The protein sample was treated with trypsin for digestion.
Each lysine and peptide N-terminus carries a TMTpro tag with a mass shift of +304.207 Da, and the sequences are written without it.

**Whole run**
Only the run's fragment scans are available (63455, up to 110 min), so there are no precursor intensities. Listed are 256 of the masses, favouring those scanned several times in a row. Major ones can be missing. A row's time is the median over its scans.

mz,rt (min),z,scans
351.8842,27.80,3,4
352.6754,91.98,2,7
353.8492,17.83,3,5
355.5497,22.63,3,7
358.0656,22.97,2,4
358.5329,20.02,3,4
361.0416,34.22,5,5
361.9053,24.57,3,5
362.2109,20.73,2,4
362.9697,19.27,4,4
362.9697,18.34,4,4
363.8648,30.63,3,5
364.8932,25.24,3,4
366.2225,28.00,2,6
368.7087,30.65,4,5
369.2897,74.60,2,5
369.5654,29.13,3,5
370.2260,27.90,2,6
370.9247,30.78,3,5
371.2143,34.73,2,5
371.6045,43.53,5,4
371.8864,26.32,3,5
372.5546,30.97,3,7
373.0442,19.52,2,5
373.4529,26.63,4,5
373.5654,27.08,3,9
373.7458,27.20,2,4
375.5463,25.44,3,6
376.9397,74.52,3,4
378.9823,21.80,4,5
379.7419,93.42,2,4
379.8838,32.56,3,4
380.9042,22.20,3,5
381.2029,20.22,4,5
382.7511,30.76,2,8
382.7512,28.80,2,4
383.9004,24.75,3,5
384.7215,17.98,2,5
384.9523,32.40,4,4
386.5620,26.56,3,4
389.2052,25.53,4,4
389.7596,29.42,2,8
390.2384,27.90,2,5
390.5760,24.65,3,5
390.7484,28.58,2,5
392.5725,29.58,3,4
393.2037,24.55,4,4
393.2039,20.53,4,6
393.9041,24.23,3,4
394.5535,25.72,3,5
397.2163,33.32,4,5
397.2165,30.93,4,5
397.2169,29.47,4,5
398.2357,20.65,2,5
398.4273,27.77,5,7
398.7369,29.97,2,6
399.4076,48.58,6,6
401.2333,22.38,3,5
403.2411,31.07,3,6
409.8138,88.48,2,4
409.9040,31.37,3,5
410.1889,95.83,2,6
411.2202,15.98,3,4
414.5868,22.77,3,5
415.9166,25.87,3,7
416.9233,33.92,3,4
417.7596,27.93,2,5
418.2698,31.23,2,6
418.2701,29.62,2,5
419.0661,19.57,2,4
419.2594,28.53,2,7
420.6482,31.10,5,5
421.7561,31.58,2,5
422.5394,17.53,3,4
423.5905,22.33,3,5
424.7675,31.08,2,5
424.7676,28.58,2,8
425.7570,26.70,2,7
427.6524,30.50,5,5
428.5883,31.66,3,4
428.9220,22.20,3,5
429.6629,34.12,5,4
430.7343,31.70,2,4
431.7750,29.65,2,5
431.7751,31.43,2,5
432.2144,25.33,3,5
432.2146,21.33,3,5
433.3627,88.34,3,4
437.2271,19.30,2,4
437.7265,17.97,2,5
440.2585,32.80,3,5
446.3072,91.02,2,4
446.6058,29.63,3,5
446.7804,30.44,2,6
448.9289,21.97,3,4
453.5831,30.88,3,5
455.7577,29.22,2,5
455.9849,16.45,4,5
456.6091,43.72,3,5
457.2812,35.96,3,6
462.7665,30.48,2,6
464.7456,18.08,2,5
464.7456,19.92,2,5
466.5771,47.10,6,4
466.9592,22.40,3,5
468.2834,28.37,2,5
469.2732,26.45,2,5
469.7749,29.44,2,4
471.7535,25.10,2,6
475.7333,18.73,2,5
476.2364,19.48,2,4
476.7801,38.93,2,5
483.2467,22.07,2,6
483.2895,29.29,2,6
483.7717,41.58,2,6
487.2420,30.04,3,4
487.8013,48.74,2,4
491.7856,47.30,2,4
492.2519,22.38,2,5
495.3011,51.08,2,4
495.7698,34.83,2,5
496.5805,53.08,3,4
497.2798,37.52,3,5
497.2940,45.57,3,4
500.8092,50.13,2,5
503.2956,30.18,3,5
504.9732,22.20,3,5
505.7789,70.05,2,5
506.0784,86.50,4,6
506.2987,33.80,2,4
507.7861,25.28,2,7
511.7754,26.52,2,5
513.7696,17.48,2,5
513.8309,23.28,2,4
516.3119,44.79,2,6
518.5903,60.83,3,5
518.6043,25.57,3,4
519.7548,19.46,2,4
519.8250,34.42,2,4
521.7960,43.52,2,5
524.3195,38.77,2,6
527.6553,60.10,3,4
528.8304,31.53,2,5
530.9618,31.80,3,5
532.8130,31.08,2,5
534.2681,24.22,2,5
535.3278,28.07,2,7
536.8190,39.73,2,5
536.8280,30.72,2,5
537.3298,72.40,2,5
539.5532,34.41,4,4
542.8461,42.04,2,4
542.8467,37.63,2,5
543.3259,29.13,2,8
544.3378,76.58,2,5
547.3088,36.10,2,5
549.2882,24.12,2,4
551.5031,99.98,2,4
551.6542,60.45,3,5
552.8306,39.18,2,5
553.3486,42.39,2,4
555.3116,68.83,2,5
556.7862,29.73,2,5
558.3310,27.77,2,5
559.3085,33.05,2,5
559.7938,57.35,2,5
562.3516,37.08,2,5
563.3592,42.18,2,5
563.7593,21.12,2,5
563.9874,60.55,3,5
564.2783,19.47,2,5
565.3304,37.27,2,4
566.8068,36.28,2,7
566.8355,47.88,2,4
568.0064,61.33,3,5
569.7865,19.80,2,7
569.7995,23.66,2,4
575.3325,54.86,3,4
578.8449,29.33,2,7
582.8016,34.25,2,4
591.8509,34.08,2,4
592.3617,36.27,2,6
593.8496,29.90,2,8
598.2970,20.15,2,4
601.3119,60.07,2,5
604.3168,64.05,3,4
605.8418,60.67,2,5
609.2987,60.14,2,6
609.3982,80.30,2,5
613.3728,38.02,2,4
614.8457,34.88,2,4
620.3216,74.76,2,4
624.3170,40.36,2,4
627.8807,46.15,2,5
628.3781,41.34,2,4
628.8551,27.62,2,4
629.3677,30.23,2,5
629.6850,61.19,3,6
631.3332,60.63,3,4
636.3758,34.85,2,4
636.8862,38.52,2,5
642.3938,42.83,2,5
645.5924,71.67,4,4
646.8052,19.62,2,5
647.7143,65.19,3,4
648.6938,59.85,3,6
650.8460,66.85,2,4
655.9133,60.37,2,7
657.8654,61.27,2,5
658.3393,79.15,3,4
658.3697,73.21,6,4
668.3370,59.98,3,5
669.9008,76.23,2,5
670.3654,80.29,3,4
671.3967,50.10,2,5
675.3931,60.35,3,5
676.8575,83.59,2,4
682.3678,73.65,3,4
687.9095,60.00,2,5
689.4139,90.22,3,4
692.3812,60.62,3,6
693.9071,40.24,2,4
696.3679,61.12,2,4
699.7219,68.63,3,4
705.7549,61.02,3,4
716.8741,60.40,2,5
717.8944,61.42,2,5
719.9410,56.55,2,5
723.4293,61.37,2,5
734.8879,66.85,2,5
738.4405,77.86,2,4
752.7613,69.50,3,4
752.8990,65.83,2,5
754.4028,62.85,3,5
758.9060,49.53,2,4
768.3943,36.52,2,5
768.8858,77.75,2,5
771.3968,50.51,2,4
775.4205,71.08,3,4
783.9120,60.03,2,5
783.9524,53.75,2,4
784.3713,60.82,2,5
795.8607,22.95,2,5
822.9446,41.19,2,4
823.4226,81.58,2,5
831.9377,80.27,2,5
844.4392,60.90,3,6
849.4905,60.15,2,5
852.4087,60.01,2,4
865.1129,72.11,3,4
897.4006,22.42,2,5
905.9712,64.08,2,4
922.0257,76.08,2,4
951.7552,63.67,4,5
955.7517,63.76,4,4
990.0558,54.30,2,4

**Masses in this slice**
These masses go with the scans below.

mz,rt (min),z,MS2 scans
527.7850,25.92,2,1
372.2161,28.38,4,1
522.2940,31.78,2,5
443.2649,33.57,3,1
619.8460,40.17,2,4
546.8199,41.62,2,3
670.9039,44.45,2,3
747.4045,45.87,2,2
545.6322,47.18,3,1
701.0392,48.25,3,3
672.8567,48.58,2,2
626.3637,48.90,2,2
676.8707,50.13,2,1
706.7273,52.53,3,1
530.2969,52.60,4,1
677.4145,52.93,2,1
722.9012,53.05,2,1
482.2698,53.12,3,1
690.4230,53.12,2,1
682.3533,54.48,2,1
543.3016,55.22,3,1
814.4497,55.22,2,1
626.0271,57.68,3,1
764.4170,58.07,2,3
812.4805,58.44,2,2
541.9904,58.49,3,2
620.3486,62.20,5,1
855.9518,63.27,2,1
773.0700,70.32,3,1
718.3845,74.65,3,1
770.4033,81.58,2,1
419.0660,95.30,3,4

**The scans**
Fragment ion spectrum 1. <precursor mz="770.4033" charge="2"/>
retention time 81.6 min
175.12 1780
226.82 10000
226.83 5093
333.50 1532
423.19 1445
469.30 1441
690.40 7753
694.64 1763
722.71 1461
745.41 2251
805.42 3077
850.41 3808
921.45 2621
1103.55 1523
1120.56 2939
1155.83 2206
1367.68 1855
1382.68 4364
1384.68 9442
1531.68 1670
Identified fragments:
175.12 → y1
690.40 → y6
805.42 → y7
850.41 → b5
921.45 → b6
1103.55 → b8-H2O
1120.56 → y10
Proposed sequence: DSLDDAISMLR
Confidence: 99%

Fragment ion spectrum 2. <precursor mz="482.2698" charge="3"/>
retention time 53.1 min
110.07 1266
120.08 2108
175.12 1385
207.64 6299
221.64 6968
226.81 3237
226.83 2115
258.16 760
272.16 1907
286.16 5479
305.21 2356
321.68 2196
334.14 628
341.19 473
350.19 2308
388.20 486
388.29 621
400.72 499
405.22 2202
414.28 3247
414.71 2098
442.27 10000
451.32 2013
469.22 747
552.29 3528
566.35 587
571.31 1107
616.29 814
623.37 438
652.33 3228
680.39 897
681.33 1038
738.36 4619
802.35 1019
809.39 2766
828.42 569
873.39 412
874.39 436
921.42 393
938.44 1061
Identified fragments:
305.21 → cleaved tag
451.32 → y1
566.35 → y2
623.37 → y3
652.33 → b3
680.39 → y4
Proposed sequence: TMDIGGDK
Confidence: 90%

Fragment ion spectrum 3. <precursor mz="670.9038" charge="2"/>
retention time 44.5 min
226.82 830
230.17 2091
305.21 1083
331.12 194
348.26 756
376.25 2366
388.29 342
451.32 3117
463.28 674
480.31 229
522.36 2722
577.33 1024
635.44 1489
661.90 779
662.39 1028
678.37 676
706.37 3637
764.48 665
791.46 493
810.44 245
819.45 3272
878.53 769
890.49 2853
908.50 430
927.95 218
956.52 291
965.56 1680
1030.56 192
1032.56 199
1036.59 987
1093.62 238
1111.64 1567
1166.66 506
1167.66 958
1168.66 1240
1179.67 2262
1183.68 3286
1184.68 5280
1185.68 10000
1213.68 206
Identified fragments:
305.21 → cleaved tag
331.12 → internal-SNE
348.26 → a1
376.25 → b1
451.32 → y1
463.28 → b2
522.36 → y2
577.33 → b3
635.44 → y3
661.90 → p-H2O 2+
662.39 → p-NH3 2+
678.37 → a4
706.37 → b4
764.48 → y4
791.46 → a5
819.45 → b5
878.53 → y5
890.49 → b6
965.56 → y6
Proposed sequence: ASNELAK
Confidence: 99%

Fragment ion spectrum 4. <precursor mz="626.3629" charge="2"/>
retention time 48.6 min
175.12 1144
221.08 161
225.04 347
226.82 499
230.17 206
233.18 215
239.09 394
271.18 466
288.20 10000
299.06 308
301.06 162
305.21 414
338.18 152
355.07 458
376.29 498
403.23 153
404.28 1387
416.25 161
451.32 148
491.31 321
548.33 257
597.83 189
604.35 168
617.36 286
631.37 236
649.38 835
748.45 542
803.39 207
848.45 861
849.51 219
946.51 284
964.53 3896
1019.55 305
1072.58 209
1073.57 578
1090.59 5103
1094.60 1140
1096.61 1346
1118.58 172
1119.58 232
Identified fragments:
175.12 → y1
271.18 → y2-NH3
288.20 → y2
305.21 → cleaved tag
376.29 → a1
403.23 → y3
404.28 → b1
491.31 → b2
548.33 → b3
617.36 → p-H2O 2+
631.37 → b4-H2O
649.38 → b4
748.45 → b5
848.45 → y8
946.51 → b7-H2O
964.53 → b7
Proposed sequence: VSGTVTDIR
Confidence: 99%

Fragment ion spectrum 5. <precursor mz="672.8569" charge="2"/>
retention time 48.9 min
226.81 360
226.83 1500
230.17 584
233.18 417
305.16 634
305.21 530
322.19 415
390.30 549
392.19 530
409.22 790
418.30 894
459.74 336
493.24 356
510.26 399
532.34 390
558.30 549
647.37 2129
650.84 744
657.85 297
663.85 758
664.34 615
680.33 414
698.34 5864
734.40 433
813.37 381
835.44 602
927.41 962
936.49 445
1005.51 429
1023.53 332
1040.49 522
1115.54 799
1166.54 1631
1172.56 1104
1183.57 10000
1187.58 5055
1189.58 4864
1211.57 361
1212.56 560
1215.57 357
Identified fragments:
305.16 → y2-NH3
305.21 → cleaved tag
322.19 → y2
390.30 → a1
392.19 → y3-NH3
409.22 → y3
418.30 → b1
493.24 → y4-NH3
510.26 → y4
532.34 → b2
647.37 → b3
663.85 → p-H2O 2+
664.34 → p-NH3 2+
680.33 → y6-H2O
698.34 → y6
734.40 → b4
813.37 → y7
835.44 → b5
927.41 → y8
936.49 → b6
1005.51 → b7-H2O
1023.53 → b7
Proposed sequence: LNDSTTSFR
Confidence: 99%

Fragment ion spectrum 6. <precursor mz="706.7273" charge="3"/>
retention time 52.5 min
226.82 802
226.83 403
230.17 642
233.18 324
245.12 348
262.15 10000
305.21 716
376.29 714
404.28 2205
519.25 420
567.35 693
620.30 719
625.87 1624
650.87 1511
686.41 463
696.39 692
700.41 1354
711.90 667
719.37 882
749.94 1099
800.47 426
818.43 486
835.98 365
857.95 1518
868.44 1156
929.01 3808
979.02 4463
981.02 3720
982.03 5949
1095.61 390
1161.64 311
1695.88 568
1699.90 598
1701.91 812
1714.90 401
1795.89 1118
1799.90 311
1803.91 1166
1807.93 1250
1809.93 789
Identified fragments:
245.12 → y2-NH3
262.15 → y2
305.21 → cleaved tag
376.29 → a1
404.28 → b1
519.25 → y5
567.35 → b2
620.30 → y6
625.87 → y9 2+
650.87 → b6 2+
696.39 → b3
700.41 → b7 2+
711.90 → y11 2+
719.37 → y7
749.94 → b8 2+
800.47 → b9 2+
818.43 → y8
835.98 → b10 2+
857.95 → y13 2+
868.44 → b5
929.01 → b12 2+
1714.90 → y13
Proposed sequence: VYEGDKVVTAADSR
Confidence: 99%

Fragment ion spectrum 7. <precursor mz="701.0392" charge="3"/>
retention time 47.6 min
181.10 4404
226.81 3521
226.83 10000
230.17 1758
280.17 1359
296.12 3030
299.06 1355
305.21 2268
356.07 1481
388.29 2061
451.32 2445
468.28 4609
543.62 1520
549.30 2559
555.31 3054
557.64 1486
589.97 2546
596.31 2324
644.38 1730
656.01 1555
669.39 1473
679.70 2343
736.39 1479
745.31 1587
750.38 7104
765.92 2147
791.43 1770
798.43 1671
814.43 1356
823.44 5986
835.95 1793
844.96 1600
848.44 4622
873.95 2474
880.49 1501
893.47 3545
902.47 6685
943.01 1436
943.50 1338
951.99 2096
Identified fragments: none made
Proposed sequence: no reliable match

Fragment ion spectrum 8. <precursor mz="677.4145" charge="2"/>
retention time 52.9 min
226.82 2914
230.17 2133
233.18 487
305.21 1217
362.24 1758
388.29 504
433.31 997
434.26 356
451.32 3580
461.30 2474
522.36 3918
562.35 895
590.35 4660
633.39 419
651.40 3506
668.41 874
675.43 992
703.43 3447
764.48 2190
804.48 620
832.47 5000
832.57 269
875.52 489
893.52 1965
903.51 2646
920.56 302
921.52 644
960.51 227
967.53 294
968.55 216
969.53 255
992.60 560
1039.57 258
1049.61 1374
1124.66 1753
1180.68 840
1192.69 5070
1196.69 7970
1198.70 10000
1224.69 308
Identified fragments:
305.21 → cleaved tag
362.24 → b1
433.31 → a2
451.32 → y1
461.30 → b2
522.36 → y2
562.35 → a3
590.35 → b3
633.39 → y3-H2O
651.40 → y3
668.41 → p-H2O 2+
675.43 → a4
703.43 → b4
764.48 → y4
804.48 → a5
832.47 → b5
875.52 → y5-H2O
893.52 → y5
903.51 → b6
992.60 → y6
Proposed sequence: GVEIEAK
Confidence: 90%

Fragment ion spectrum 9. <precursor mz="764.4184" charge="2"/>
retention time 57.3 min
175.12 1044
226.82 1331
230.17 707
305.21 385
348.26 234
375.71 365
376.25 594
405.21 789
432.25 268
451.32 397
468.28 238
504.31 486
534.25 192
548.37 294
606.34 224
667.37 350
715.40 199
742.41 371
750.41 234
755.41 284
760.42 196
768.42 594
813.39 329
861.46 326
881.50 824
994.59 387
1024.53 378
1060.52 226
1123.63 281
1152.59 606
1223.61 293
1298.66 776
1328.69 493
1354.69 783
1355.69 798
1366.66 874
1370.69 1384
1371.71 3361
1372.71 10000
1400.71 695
Identified fragments:
175.12 → y1
305.21 → cleaved tag
348.26 → a1
376.25 → b1
405.21 → y3
504.31 → b2
534.25 → y4
667.37 → b3
742.41 → y6-H2O
750.41 → b4-H2O
755.41 → p-H2O 2+
760.42 → y6
768.42 → b4
861.46 → y7
881.50 → b5
994.59 → b6
1024.53 → y8
1123.63 → b7
1152.59 → y9
Proposed sequence: AQYTLIETER
Confidence: 99%

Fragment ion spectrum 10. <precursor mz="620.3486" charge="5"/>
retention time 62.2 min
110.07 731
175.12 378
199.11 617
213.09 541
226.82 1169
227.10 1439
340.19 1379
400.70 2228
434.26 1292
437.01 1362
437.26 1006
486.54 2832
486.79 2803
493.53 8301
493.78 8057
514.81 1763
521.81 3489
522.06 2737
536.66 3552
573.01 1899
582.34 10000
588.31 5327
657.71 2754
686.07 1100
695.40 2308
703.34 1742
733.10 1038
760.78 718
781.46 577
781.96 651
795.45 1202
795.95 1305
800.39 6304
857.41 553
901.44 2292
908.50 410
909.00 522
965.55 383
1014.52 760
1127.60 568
Identified fragments:
110.07 → immonium H
175.12 → y1
199.11 → internal-TP
213.09 → internal-PD
227.10 → internal-PE
340.19 → internal-PEL
400.70 → y7 2+
434.26 → b1
536.66 → b8 3+
582.34 → b9 3+
588.31 → y5
657.71 → b11 3+
695.40 → b12 3+
703.34 → y6
733.10 → b13 3+
800.39 → y7
901.44 → y8
1014.52 → y9
1127.60 → y10
Proposed sequence: ELRELETKHPELITPDSPTQR
Confidence: 99%

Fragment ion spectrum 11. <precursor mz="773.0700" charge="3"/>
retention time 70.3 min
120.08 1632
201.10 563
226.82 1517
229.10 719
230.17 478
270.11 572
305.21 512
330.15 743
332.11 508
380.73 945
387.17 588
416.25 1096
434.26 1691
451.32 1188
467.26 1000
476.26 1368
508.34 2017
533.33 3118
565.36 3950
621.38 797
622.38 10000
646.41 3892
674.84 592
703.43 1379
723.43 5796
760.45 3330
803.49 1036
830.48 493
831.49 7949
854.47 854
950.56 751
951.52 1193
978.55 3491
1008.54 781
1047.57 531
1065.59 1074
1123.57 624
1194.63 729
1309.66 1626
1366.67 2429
Identified fragments:
120.08 → immonium F
201.10 → internal-PM-CO
229.10 → internal-PM
270.11 → internal-DGP
305.21 → cleaved tag
330.15 → internal-PMT
332.11 → internal-SED
387.17 → internal-GPMT
434.26 → b1
451.32 → y1
467.26 → y7-H2O 2+
476.26 → y7 2+
508.34 → y2
533.33 → b2
565.36 → y3
622.38 → y4
646.41 → b3
703.43 → b4
723.43 → y5
760.45 → b5
803.49 → a6
831.49 → b6
854.47 → y6
950.56 → a7
951.52 → y7
978.55 → b7
1008.54 → y8
1047.57 → b8-H2O
1065.59 → b8
1123.57 → y9
1194.63 → b9
1309.66 → b10
1366.67 → b11
Proposed sequence: EVIGGAFSEDGPMTGGGK
Confidence: 99%

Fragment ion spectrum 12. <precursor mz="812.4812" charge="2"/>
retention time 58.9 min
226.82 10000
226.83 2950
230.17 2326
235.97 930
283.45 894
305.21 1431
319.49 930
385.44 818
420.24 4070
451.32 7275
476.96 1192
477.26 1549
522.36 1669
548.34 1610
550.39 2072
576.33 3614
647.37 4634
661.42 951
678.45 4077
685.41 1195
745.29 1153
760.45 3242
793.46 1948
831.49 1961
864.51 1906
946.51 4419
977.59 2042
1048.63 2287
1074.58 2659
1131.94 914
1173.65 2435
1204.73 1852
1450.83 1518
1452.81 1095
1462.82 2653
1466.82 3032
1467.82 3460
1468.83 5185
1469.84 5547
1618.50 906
Identified fragments:
305.21 → cleaved tag
420.24 → b1
451.32 → y1
477.26 → b2
548.34 → a3
550.39 → y2
576.33 → b3
647.37 → b4
661.42 → y3-NH3
678.45 → y3
760.45 → b5
793.46 → y4
831.49 → b6
864.51 → y5
946.51 → b7
977.59 → y6
1048.63 → y7
1074.58 → b8
1173.65 → b9
1204.73 → y9
Proposed sequence: DGVALADQVK
Confidence: 99%

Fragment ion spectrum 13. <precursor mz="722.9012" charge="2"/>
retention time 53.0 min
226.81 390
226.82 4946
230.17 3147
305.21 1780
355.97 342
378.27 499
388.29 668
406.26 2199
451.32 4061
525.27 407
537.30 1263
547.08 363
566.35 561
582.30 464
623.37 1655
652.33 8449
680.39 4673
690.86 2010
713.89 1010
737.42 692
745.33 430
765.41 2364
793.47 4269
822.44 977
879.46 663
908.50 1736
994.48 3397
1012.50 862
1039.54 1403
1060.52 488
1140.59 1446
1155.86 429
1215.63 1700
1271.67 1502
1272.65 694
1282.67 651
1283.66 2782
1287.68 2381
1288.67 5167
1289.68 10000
The same neutral mass as scan 2, at another charge and at about the same time. Recurring here: scan 2's b3, y1, y2, y3 and y4.
Identified fragments:
305.21 → cleaved tag
378.27 → a1
406.26 → b1
451.32 → y1
537.30 → b2
566.35 → y2
623.37 → y3
652.33 → b3
680.39 → y4
713.89 → p-H2O 2+
737.42 → a4
765.41 → b4
793.47 → y5
822.44 → b5
879.46 → b6
908.50 → y6
994.48 → b7
1039.54 → y7
Proposed sequence: TMDIGGDK
Confidence: 99%

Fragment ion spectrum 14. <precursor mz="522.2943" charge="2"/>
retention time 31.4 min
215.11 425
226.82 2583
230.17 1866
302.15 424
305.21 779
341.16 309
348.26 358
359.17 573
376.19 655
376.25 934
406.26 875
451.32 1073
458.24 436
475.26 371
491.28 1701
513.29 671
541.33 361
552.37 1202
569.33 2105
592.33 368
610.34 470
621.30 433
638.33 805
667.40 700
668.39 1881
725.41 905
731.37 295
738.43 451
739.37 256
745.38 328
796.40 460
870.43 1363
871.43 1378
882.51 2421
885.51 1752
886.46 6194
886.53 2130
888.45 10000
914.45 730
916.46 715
Identified fragments:
215.11 → y2-NH3
302.15 → y3-NH3
305.21 → cleaved tag
359.17 → y4-NH3
376.19 → y4
406.26 → b1
458.24 → y5-NH3
475.26 → y5
513.29 → p-H2O 2+
541.33 → a2
569.33 → b2
621.30 → y6-NH3
638.33 → y6
668.39 → b3
725.41 → b4
Proposed sequence: TYVGSGR
Confidence: 98%

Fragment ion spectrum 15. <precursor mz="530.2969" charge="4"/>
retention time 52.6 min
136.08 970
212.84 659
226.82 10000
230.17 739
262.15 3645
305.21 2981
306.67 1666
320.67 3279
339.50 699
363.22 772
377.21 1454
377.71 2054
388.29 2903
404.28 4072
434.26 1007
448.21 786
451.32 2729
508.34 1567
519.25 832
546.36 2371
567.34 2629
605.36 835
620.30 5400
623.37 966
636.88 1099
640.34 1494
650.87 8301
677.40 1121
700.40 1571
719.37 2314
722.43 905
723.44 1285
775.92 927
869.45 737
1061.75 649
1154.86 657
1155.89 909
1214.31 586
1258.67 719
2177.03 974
Same neutral mass as scan 6, in a different charge state and at about the same time. Recurring here: that scan's b1, b2, b6 2+, b7 2+, y2, y5, y6 and y7.
Identified fragments:
136.08 → immonium Y
262.15 → y2
305.21 → cleaved tag
404.28 → b1
448.21 → y4
519.25 → y5
567.34 → b2
605.36 → internal-GDK
620.30 → y6
650.87 → b6 2+
700.40 → b7 2+
719.37 → y7
Proposed sequence: VYEGDKVVTAADSR
Confidence: 99%

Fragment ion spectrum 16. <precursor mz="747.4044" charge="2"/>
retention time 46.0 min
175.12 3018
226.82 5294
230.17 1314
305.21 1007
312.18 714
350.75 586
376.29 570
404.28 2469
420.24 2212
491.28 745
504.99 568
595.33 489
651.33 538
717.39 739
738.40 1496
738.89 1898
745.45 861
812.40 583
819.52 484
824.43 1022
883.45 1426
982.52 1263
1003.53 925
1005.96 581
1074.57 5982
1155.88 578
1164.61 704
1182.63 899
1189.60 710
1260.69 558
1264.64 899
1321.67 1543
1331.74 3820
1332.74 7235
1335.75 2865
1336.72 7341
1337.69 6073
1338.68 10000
Identified fragments:
175.12 → y1
305.21 → cleaved tag
312.18 → y2
420.24 → b1
491.28 → b2
738.40 → p-H2O 2+
738.89 → p-NH3 2+
812.40 → b5
883.45 → b6
982.52 → b7
1003.53 → y9
1074.57 → y10
1164.61 → b9-H2O
1182.63 → b9
Proposed sequence: DAGYTAVISHR
Confidence: 99%

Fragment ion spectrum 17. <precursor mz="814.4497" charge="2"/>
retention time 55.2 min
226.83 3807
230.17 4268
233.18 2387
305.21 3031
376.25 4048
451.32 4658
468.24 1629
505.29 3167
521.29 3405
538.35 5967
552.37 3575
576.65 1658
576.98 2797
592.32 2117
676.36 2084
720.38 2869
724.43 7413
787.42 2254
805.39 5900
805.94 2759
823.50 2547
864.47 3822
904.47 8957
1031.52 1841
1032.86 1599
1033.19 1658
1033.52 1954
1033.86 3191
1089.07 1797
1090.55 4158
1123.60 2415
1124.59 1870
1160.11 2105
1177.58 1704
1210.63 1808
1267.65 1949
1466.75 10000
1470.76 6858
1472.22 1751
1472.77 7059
Identified fragments:
305.21 → cleaved tag
376.25 → b1
451.32 → y1
505.29 → b2
538.35 → y2
676.36 → b4
724.43 → y3
805.39 → b5
805.94 → p-NH3 2+
823.50 → y4
904.47 → b6
1090.55 → b7
1123.60 → y7
1177.58 → b8
Proposed sequence: AEGNEVWSK
Confidence: 99%

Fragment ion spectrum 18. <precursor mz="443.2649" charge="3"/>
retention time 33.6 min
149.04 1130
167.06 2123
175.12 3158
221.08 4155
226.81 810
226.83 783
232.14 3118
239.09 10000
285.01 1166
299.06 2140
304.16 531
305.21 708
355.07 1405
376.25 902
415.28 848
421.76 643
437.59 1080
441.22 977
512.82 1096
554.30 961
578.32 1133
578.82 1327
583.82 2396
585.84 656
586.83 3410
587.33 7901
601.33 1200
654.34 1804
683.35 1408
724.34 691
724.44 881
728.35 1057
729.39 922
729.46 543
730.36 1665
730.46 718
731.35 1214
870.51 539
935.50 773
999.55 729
Identified fragments:
175.12 → y1
304.16 → y2
305.21 → cleaved tag
376.25 → b1
437.59 → p-NH3 3+
441.22 → y3
512.82 → b6 2+
554.30 → y4
683.35 → y5
935.50 → y7-NH3
Proposed sequence: ALREIHER
Confidence: 99%

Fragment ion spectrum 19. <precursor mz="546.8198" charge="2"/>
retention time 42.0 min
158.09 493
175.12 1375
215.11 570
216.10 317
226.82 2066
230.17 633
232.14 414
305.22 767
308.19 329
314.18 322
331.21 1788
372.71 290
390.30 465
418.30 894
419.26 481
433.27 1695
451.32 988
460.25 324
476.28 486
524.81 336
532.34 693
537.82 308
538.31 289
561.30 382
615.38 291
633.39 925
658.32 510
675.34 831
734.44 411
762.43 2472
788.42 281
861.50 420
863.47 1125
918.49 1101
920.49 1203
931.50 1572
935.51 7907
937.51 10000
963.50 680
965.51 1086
Identified fragments:
158.09 → y1-NH3
175.12 → y1
215.11 → y2-NH3
232.14 → y2
305.22 → cleaved tag
314.18 → y3-NH3
331.21 → y3
390.30 → a1
418.30 → b1
460.25 → y4
532.34 → b2
537.82 → p-H2O 2+
538.31 → p-NH3 2+
561.30 → y5
615.38 → b3-H2O
633.39 → b3
658.32 → y6-NH3
675.34 → y6
734.44 → a4
762.43 → b4
861.50 → b5
Proposed sequence: LNTEVGR
Confidence: 99%

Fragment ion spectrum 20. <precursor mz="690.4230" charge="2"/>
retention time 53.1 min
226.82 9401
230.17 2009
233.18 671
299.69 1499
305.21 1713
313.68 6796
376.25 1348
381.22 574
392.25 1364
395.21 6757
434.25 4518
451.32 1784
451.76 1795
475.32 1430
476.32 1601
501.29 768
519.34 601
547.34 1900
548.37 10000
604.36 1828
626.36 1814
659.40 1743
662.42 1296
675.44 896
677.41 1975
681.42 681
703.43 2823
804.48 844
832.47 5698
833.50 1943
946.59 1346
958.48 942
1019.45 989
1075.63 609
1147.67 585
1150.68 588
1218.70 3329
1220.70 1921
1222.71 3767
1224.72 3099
Identified fragments:
305.21 → cleaved tag
434.25 → b1
451.32 → y1
519.34 → a2
547.34 → b2
548.37 → y2
604.36 → b3
659.40 → y3-H2O
675.44 → a4
677.41 → y3
681.42 → p-H2O 2+
703.43 → b4
804.48 → a5
832.47 → b5
833.50 → y5
946.59 → y6
Proposed sequence: EIGVEPK
Confidence: 99%

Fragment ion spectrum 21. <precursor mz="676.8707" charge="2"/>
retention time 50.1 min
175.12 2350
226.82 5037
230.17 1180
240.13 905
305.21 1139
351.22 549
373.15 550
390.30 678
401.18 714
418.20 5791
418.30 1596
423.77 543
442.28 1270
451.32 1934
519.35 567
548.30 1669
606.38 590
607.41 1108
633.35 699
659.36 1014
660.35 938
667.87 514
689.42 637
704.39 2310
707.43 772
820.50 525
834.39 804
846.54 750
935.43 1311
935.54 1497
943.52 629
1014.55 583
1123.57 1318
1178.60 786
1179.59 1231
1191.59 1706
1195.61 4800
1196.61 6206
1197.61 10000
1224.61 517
Identified fragments:
175.12 → y1
305.21 → cleaved tag
390.30 → a1
401.18 → y3-NH3
418.20 → y3
418.30 → b1
519.35 → b2
606.38 → b3
667.87 → p-H2O 2+
689.42 → b4-H2O
707.43 → b4
820.50 → b5
834.39 → y7
935.43 → y8
935.54 → b6
Proposed sequence: LTSTLDNER
Confidence: 99%
Looks chimeric with: QEAAPAAAPAPAAGVK (3+), giving y1 451.32, y3 607.41, b3 633.35, b4 704.39, y6 846.54, b7 943.52

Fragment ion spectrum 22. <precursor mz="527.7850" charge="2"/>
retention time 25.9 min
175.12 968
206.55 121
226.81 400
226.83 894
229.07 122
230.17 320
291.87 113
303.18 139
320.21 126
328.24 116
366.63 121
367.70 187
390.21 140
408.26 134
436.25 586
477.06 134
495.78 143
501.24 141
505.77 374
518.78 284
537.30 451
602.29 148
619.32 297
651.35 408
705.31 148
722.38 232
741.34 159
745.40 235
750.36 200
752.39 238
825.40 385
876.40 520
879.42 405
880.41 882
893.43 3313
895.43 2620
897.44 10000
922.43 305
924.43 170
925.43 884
Identified fragments:
175.12 → y1
390.21 → y4
408.26 → a1
436.25 → b1
501.24 → y5-NH3
518.78 → p-H2O 2+
537.30 → b2
602.29 → y6-NH3
619.32 → y6
722.38 → b4
Proposed sequence: MTQGSAR
Confidence: 90%

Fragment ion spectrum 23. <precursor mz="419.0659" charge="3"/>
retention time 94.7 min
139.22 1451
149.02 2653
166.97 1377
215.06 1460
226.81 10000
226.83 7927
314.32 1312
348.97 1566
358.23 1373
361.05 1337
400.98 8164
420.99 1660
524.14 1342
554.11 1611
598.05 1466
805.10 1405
Identified fragments: none made
Proposed sequence: no reliable match

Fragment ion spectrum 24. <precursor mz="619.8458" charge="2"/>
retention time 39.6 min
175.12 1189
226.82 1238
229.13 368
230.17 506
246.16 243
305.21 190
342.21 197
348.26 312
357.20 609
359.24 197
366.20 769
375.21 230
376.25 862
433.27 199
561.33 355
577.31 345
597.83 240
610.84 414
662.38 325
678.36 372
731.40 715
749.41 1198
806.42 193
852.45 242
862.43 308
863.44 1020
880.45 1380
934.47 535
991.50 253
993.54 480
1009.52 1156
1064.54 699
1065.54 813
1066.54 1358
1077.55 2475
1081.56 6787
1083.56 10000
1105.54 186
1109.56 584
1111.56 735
Identified fragments:
175.12 → y1
229.13 → y2-NH3
246.16 → y2
305.21 → cleaved tag
342.21 → y3-NH3
348.26 → a1
359.24 → y3
376.25 → b1
433.27 → b2
561.33 → b3
577.31 → y5
610.84 → p-H2O 2+
662.38 → b4
678.36 → y6
731.40 → b5-H2O
749.41 → b5
806.42 → y7
852.45 → a6
862.43 → b6-H2O
863.44 → y8
880.45 → b6
993.54 → b7
Proposed sequence: AGQTSMIAR
Confidence: 99%

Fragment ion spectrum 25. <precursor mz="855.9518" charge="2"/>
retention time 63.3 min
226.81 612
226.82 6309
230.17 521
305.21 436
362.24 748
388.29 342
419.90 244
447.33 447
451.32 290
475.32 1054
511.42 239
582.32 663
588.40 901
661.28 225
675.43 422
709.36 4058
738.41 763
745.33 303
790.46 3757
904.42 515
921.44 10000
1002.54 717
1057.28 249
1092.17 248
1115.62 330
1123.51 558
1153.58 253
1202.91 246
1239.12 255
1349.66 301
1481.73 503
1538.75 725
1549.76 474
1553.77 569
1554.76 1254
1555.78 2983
Identified fragments:
305.21 → cleaved tag
362.24 → b1
447.33 → a2
475.32 → b2
588.40 → b3
675.43 → b4
709.36 → y6
790.46 → b5
904.42 → y8-NH3
921.44 → y8
1002.54 → b7
1115.62 → b8
1123.51 → y10
1349.66 → y12
Proposed sequence: GLISDPDLNGSYR
Confidence: 99%

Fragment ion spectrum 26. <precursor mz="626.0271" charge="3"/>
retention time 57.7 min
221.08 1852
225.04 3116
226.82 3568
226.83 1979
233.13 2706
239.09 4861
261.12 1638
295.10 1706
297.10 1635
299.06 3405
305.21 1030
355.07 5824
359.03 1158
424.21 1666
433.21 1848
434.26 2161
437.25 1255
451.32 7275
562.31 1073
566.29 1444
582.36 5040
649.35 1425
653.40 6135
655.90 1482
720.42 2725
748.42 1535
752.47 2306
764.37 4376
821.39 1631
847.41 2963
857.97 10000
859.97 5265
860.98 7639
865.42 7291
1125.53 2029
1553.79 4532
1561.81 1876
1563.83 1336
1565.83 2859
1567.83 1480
Identified fragments:
305.21 → cleaved tag
434.26 → b1
437.25 → y3
566.29 → y4
582.36 → b5-H2O 2+
655.90 → b6 2+
720.42 → b7 2+
Proposed sequence: EKTTLEEYVR
Confidence: 90%
Looks chimeric with: EQSDTPYVAMK (3+), giving y1 451.32, b2 562.31, b3 649.35, y3 653.40, y4 752.47, b4 764.37, b5 865.42, b7 1125.53

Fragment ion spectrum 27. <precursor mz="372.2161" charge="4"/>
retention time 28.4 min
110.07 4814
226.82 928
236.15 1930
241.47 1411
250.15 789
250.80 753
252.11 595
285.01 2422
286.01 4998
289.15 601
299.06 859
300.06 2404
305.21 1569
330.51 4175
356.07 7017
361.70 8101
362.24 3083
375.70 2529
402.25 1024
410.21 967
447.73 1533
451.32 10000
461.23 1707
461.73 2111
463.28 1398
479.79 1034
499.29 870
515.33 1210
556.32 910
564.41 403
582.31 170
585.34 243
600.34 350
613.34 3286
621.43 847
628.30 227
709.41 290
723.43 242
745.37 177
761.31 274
Identified fragments:
110.07 → immonium H
250.15 → b2 2+
250.80 → b5 3+
252.11 → internal-HGG
289.15 → b6 3+
305.21 → cleaved tag
362.24 → b1
375.70 → b5 2+
451.32 → y1
461.73 → b7 2+
499.29 → b2
556.32 → b3
564.41 → y2
585.34 → a4
613.34 → b4
621.43 → y3
Proposed sequence: GHGGHN(+0.98)GLK
Confidence: 85%
Not ruled out: GHGGHN(+0.98)GIK (prob. 10%)

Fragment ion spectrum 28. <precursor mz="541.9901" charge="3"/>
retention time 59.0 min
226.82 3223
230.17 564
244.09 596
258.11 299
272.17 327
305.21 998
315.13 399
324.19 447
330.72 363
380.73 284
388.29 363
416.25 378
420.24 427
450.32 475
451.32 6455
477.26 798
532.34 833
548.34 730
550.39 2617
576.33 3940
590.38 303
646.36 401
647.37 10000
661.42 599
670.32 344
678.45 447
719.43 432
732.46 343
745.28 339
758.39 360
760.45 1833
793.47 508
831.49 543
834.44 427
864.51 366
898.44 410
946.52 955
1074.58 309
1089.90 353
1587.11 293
The same neutral mass as scan 12, at another charge and at about the same time. Recurring here: that scan's b6, b7, b8, y1, y2, y3, y4 and y5.
Identified fragments:
244.09 → internal-DQ
305.21 → cleaved tag
315.13 → internal-ADQ
420.24 → b1
451.32 → y1
477.26 → b2
548.34 → a3
550.39 → y2
576.33 → b3
647.37 → b4
661.42 → y3-NH3
678.45 → y3
732.46 → a5
760.45 → b5
793.47 → y4
831.49 → b6
864.51 → y5
946.52 → b7
1074.58 → b8
Proposed sequence: DGVALADQVK
Confidence: 99%

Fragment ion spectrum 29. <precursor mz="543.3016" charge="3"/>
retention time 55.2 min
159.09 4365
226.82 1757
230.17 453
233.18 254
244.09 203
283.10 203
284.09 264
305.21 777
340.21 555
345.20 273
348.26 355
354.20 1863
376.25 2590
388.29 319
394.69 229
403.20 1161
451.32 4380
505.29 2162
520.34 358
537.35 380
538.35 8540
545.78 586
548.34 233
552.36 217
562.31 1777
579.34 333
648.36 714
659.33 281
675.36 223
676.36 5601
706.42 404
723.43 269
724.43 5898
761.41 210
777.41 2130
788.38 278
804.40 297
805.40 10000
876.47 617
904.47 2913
Same neutral mass as scan 17, at another charge and at about the same time. Shared peaks include scan 17's b1, b2, b4, b5, b6, y1, y2 and y3.
Identified fragments:
159.09 → immonium W
244.09 → internal-NE
305.21 → cleaved tag
348.26 → a1
354.20 → y3-NH3 2+
376.25 → b1
451.32 → y1
505.29 → b2
520.34 → y2-H2O
538.35 → y2
562.31 → b3
648.36 → a4
659.33 → b4-NH3
676.36 → b4
706.42 → y3-H2O
724.43 → y3
777.41 → a5
788.38 → b5-NH3
805.40 → b5
876.47 → a6
904.47 → b6
Proposed sequence: AEGNEVWSK
Confidence: 99%

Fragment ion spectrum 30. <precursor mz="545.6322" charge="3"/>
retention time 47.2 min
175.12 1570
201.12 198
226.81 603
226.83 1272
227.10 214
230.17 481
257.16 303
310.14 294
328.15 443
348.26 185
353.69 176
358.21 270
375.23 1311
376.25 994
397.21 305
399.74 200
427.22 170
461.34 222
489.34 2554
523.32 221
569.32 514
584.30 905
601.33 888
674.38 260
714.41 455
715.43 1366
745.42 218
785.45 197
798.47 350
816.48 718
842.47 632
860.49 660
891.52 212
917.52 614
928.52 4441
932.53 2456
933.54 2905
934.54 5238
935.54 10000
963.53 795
Identified fragments:
175.12 → y1
353.69 → b3 2+
358.21 → y3-NH3
375.23 → y3
397.21 → b4 2+
569.32 → b2
584.30 → y11 2+
674.38 → y6
745.42 → y7
842.47 → y8
Proposed sequence: YTHSPAEVASLR
Confidence: 90%

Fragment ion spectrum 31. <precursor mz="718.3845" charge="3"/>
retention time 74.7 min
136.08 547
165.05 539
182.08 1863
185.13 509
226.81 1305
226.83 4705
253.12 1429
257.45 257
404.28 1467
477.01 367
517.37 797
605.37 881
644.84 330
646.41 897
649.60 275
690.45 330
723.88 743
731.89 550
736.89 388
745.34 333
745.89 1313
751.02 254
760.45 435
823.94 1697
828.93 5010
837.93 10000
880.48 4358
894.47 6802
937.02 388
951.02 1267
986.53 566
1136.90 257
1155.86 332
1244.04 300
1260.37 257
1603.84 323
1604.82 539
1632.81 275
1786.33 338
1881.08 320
Identified fragments:
136.08 → immonium Y
182.08 → y1
185.13 → internal-IA
253.12 → y2
404.28 → b1
517.37 → b2
644.84 → b9 2+
646.41 → b3
745.89 → b11 2+
760.45 → b4
828.93 → b13-H2O 2+
837.93 → b13 2+
894.47 → b14 2+
951.02 → b15 2+
986.53 → b16 2+
Proposed sequence: VLENAEGDRTTPSIIAY
Confidence: 99%

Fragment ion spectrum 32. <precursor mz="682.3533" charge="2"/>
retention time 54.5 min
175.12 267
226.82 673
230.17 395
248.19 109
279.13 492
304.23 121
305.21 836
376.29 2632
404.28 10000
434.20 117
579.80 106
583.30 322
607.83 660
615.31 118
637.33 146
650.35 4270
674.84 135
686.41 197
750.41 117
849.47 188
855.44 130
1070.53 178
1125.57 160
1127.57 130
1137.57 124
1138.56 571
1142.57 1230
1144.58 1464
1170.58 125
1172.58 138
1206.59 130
Identified fragments:
175.12 → y1
305.21 → cleaved tag
434.20 → y3-NH3
637.33 → b3
650.35 → p-CH4SO 2+
686.41 → b4-CH4SO
750.41 → b4
849.47 → b5-CH4SO
855.44 → y6
1172.58 → b7-NH3
Proposed sequence: GM(+15.99)QLYFER
Confidence: 90%

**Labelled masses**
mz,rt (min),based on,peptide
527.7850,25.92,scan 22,MTQGSAR
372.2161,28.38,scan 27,GHGGHN(+0.98)GLK
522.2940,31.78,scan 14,TYVGSGR
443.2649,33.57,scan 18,ALREIHER
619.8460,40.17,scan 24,AGQTSMIAR
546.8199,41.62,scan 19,LNTEVGR
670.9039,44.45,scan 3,ASNELAK
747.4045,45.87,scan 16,DAGYTAVISHR
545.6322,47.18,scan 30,YTHSPAEVASLR
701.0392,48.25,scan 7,no label
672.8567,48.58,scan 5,LNDSTTSFR
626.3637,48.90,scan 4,VSGTVTDIR
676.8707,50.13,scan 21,LTSTLDNER
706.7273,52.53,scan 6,VYEGDKVVTAADSR
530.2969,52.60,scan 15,VYEGDKVVTAADSR
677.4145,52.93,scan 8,GVEIEAK
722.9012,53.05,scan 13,TMDIGGDK
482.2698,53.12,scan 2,TMDIGGDK
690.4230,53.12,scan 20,EIGVEPK
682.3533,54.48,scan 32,GM(+15.99)QLYFER
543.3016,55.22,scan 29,AEGNEVWSK
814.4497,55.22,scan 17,AEGNEVWSK
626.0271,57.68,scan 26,EKTTLEEYVR
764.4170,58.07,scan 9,AQYTLIETER
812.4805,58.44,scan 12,DGVALADQVK
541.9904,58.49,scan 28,DGVALADQVK
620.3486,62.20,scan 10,ELRELETKHPELITPDSPTQR
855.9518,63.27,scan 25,GLISDPDLNGSYR
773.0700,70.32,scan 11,EVIGGAFSEDGPMTGGGK
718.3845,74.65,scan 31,VLENAEGDRTTPSIIAY
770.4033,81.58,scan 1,DSLDDAISMLR
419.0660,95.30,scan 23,no label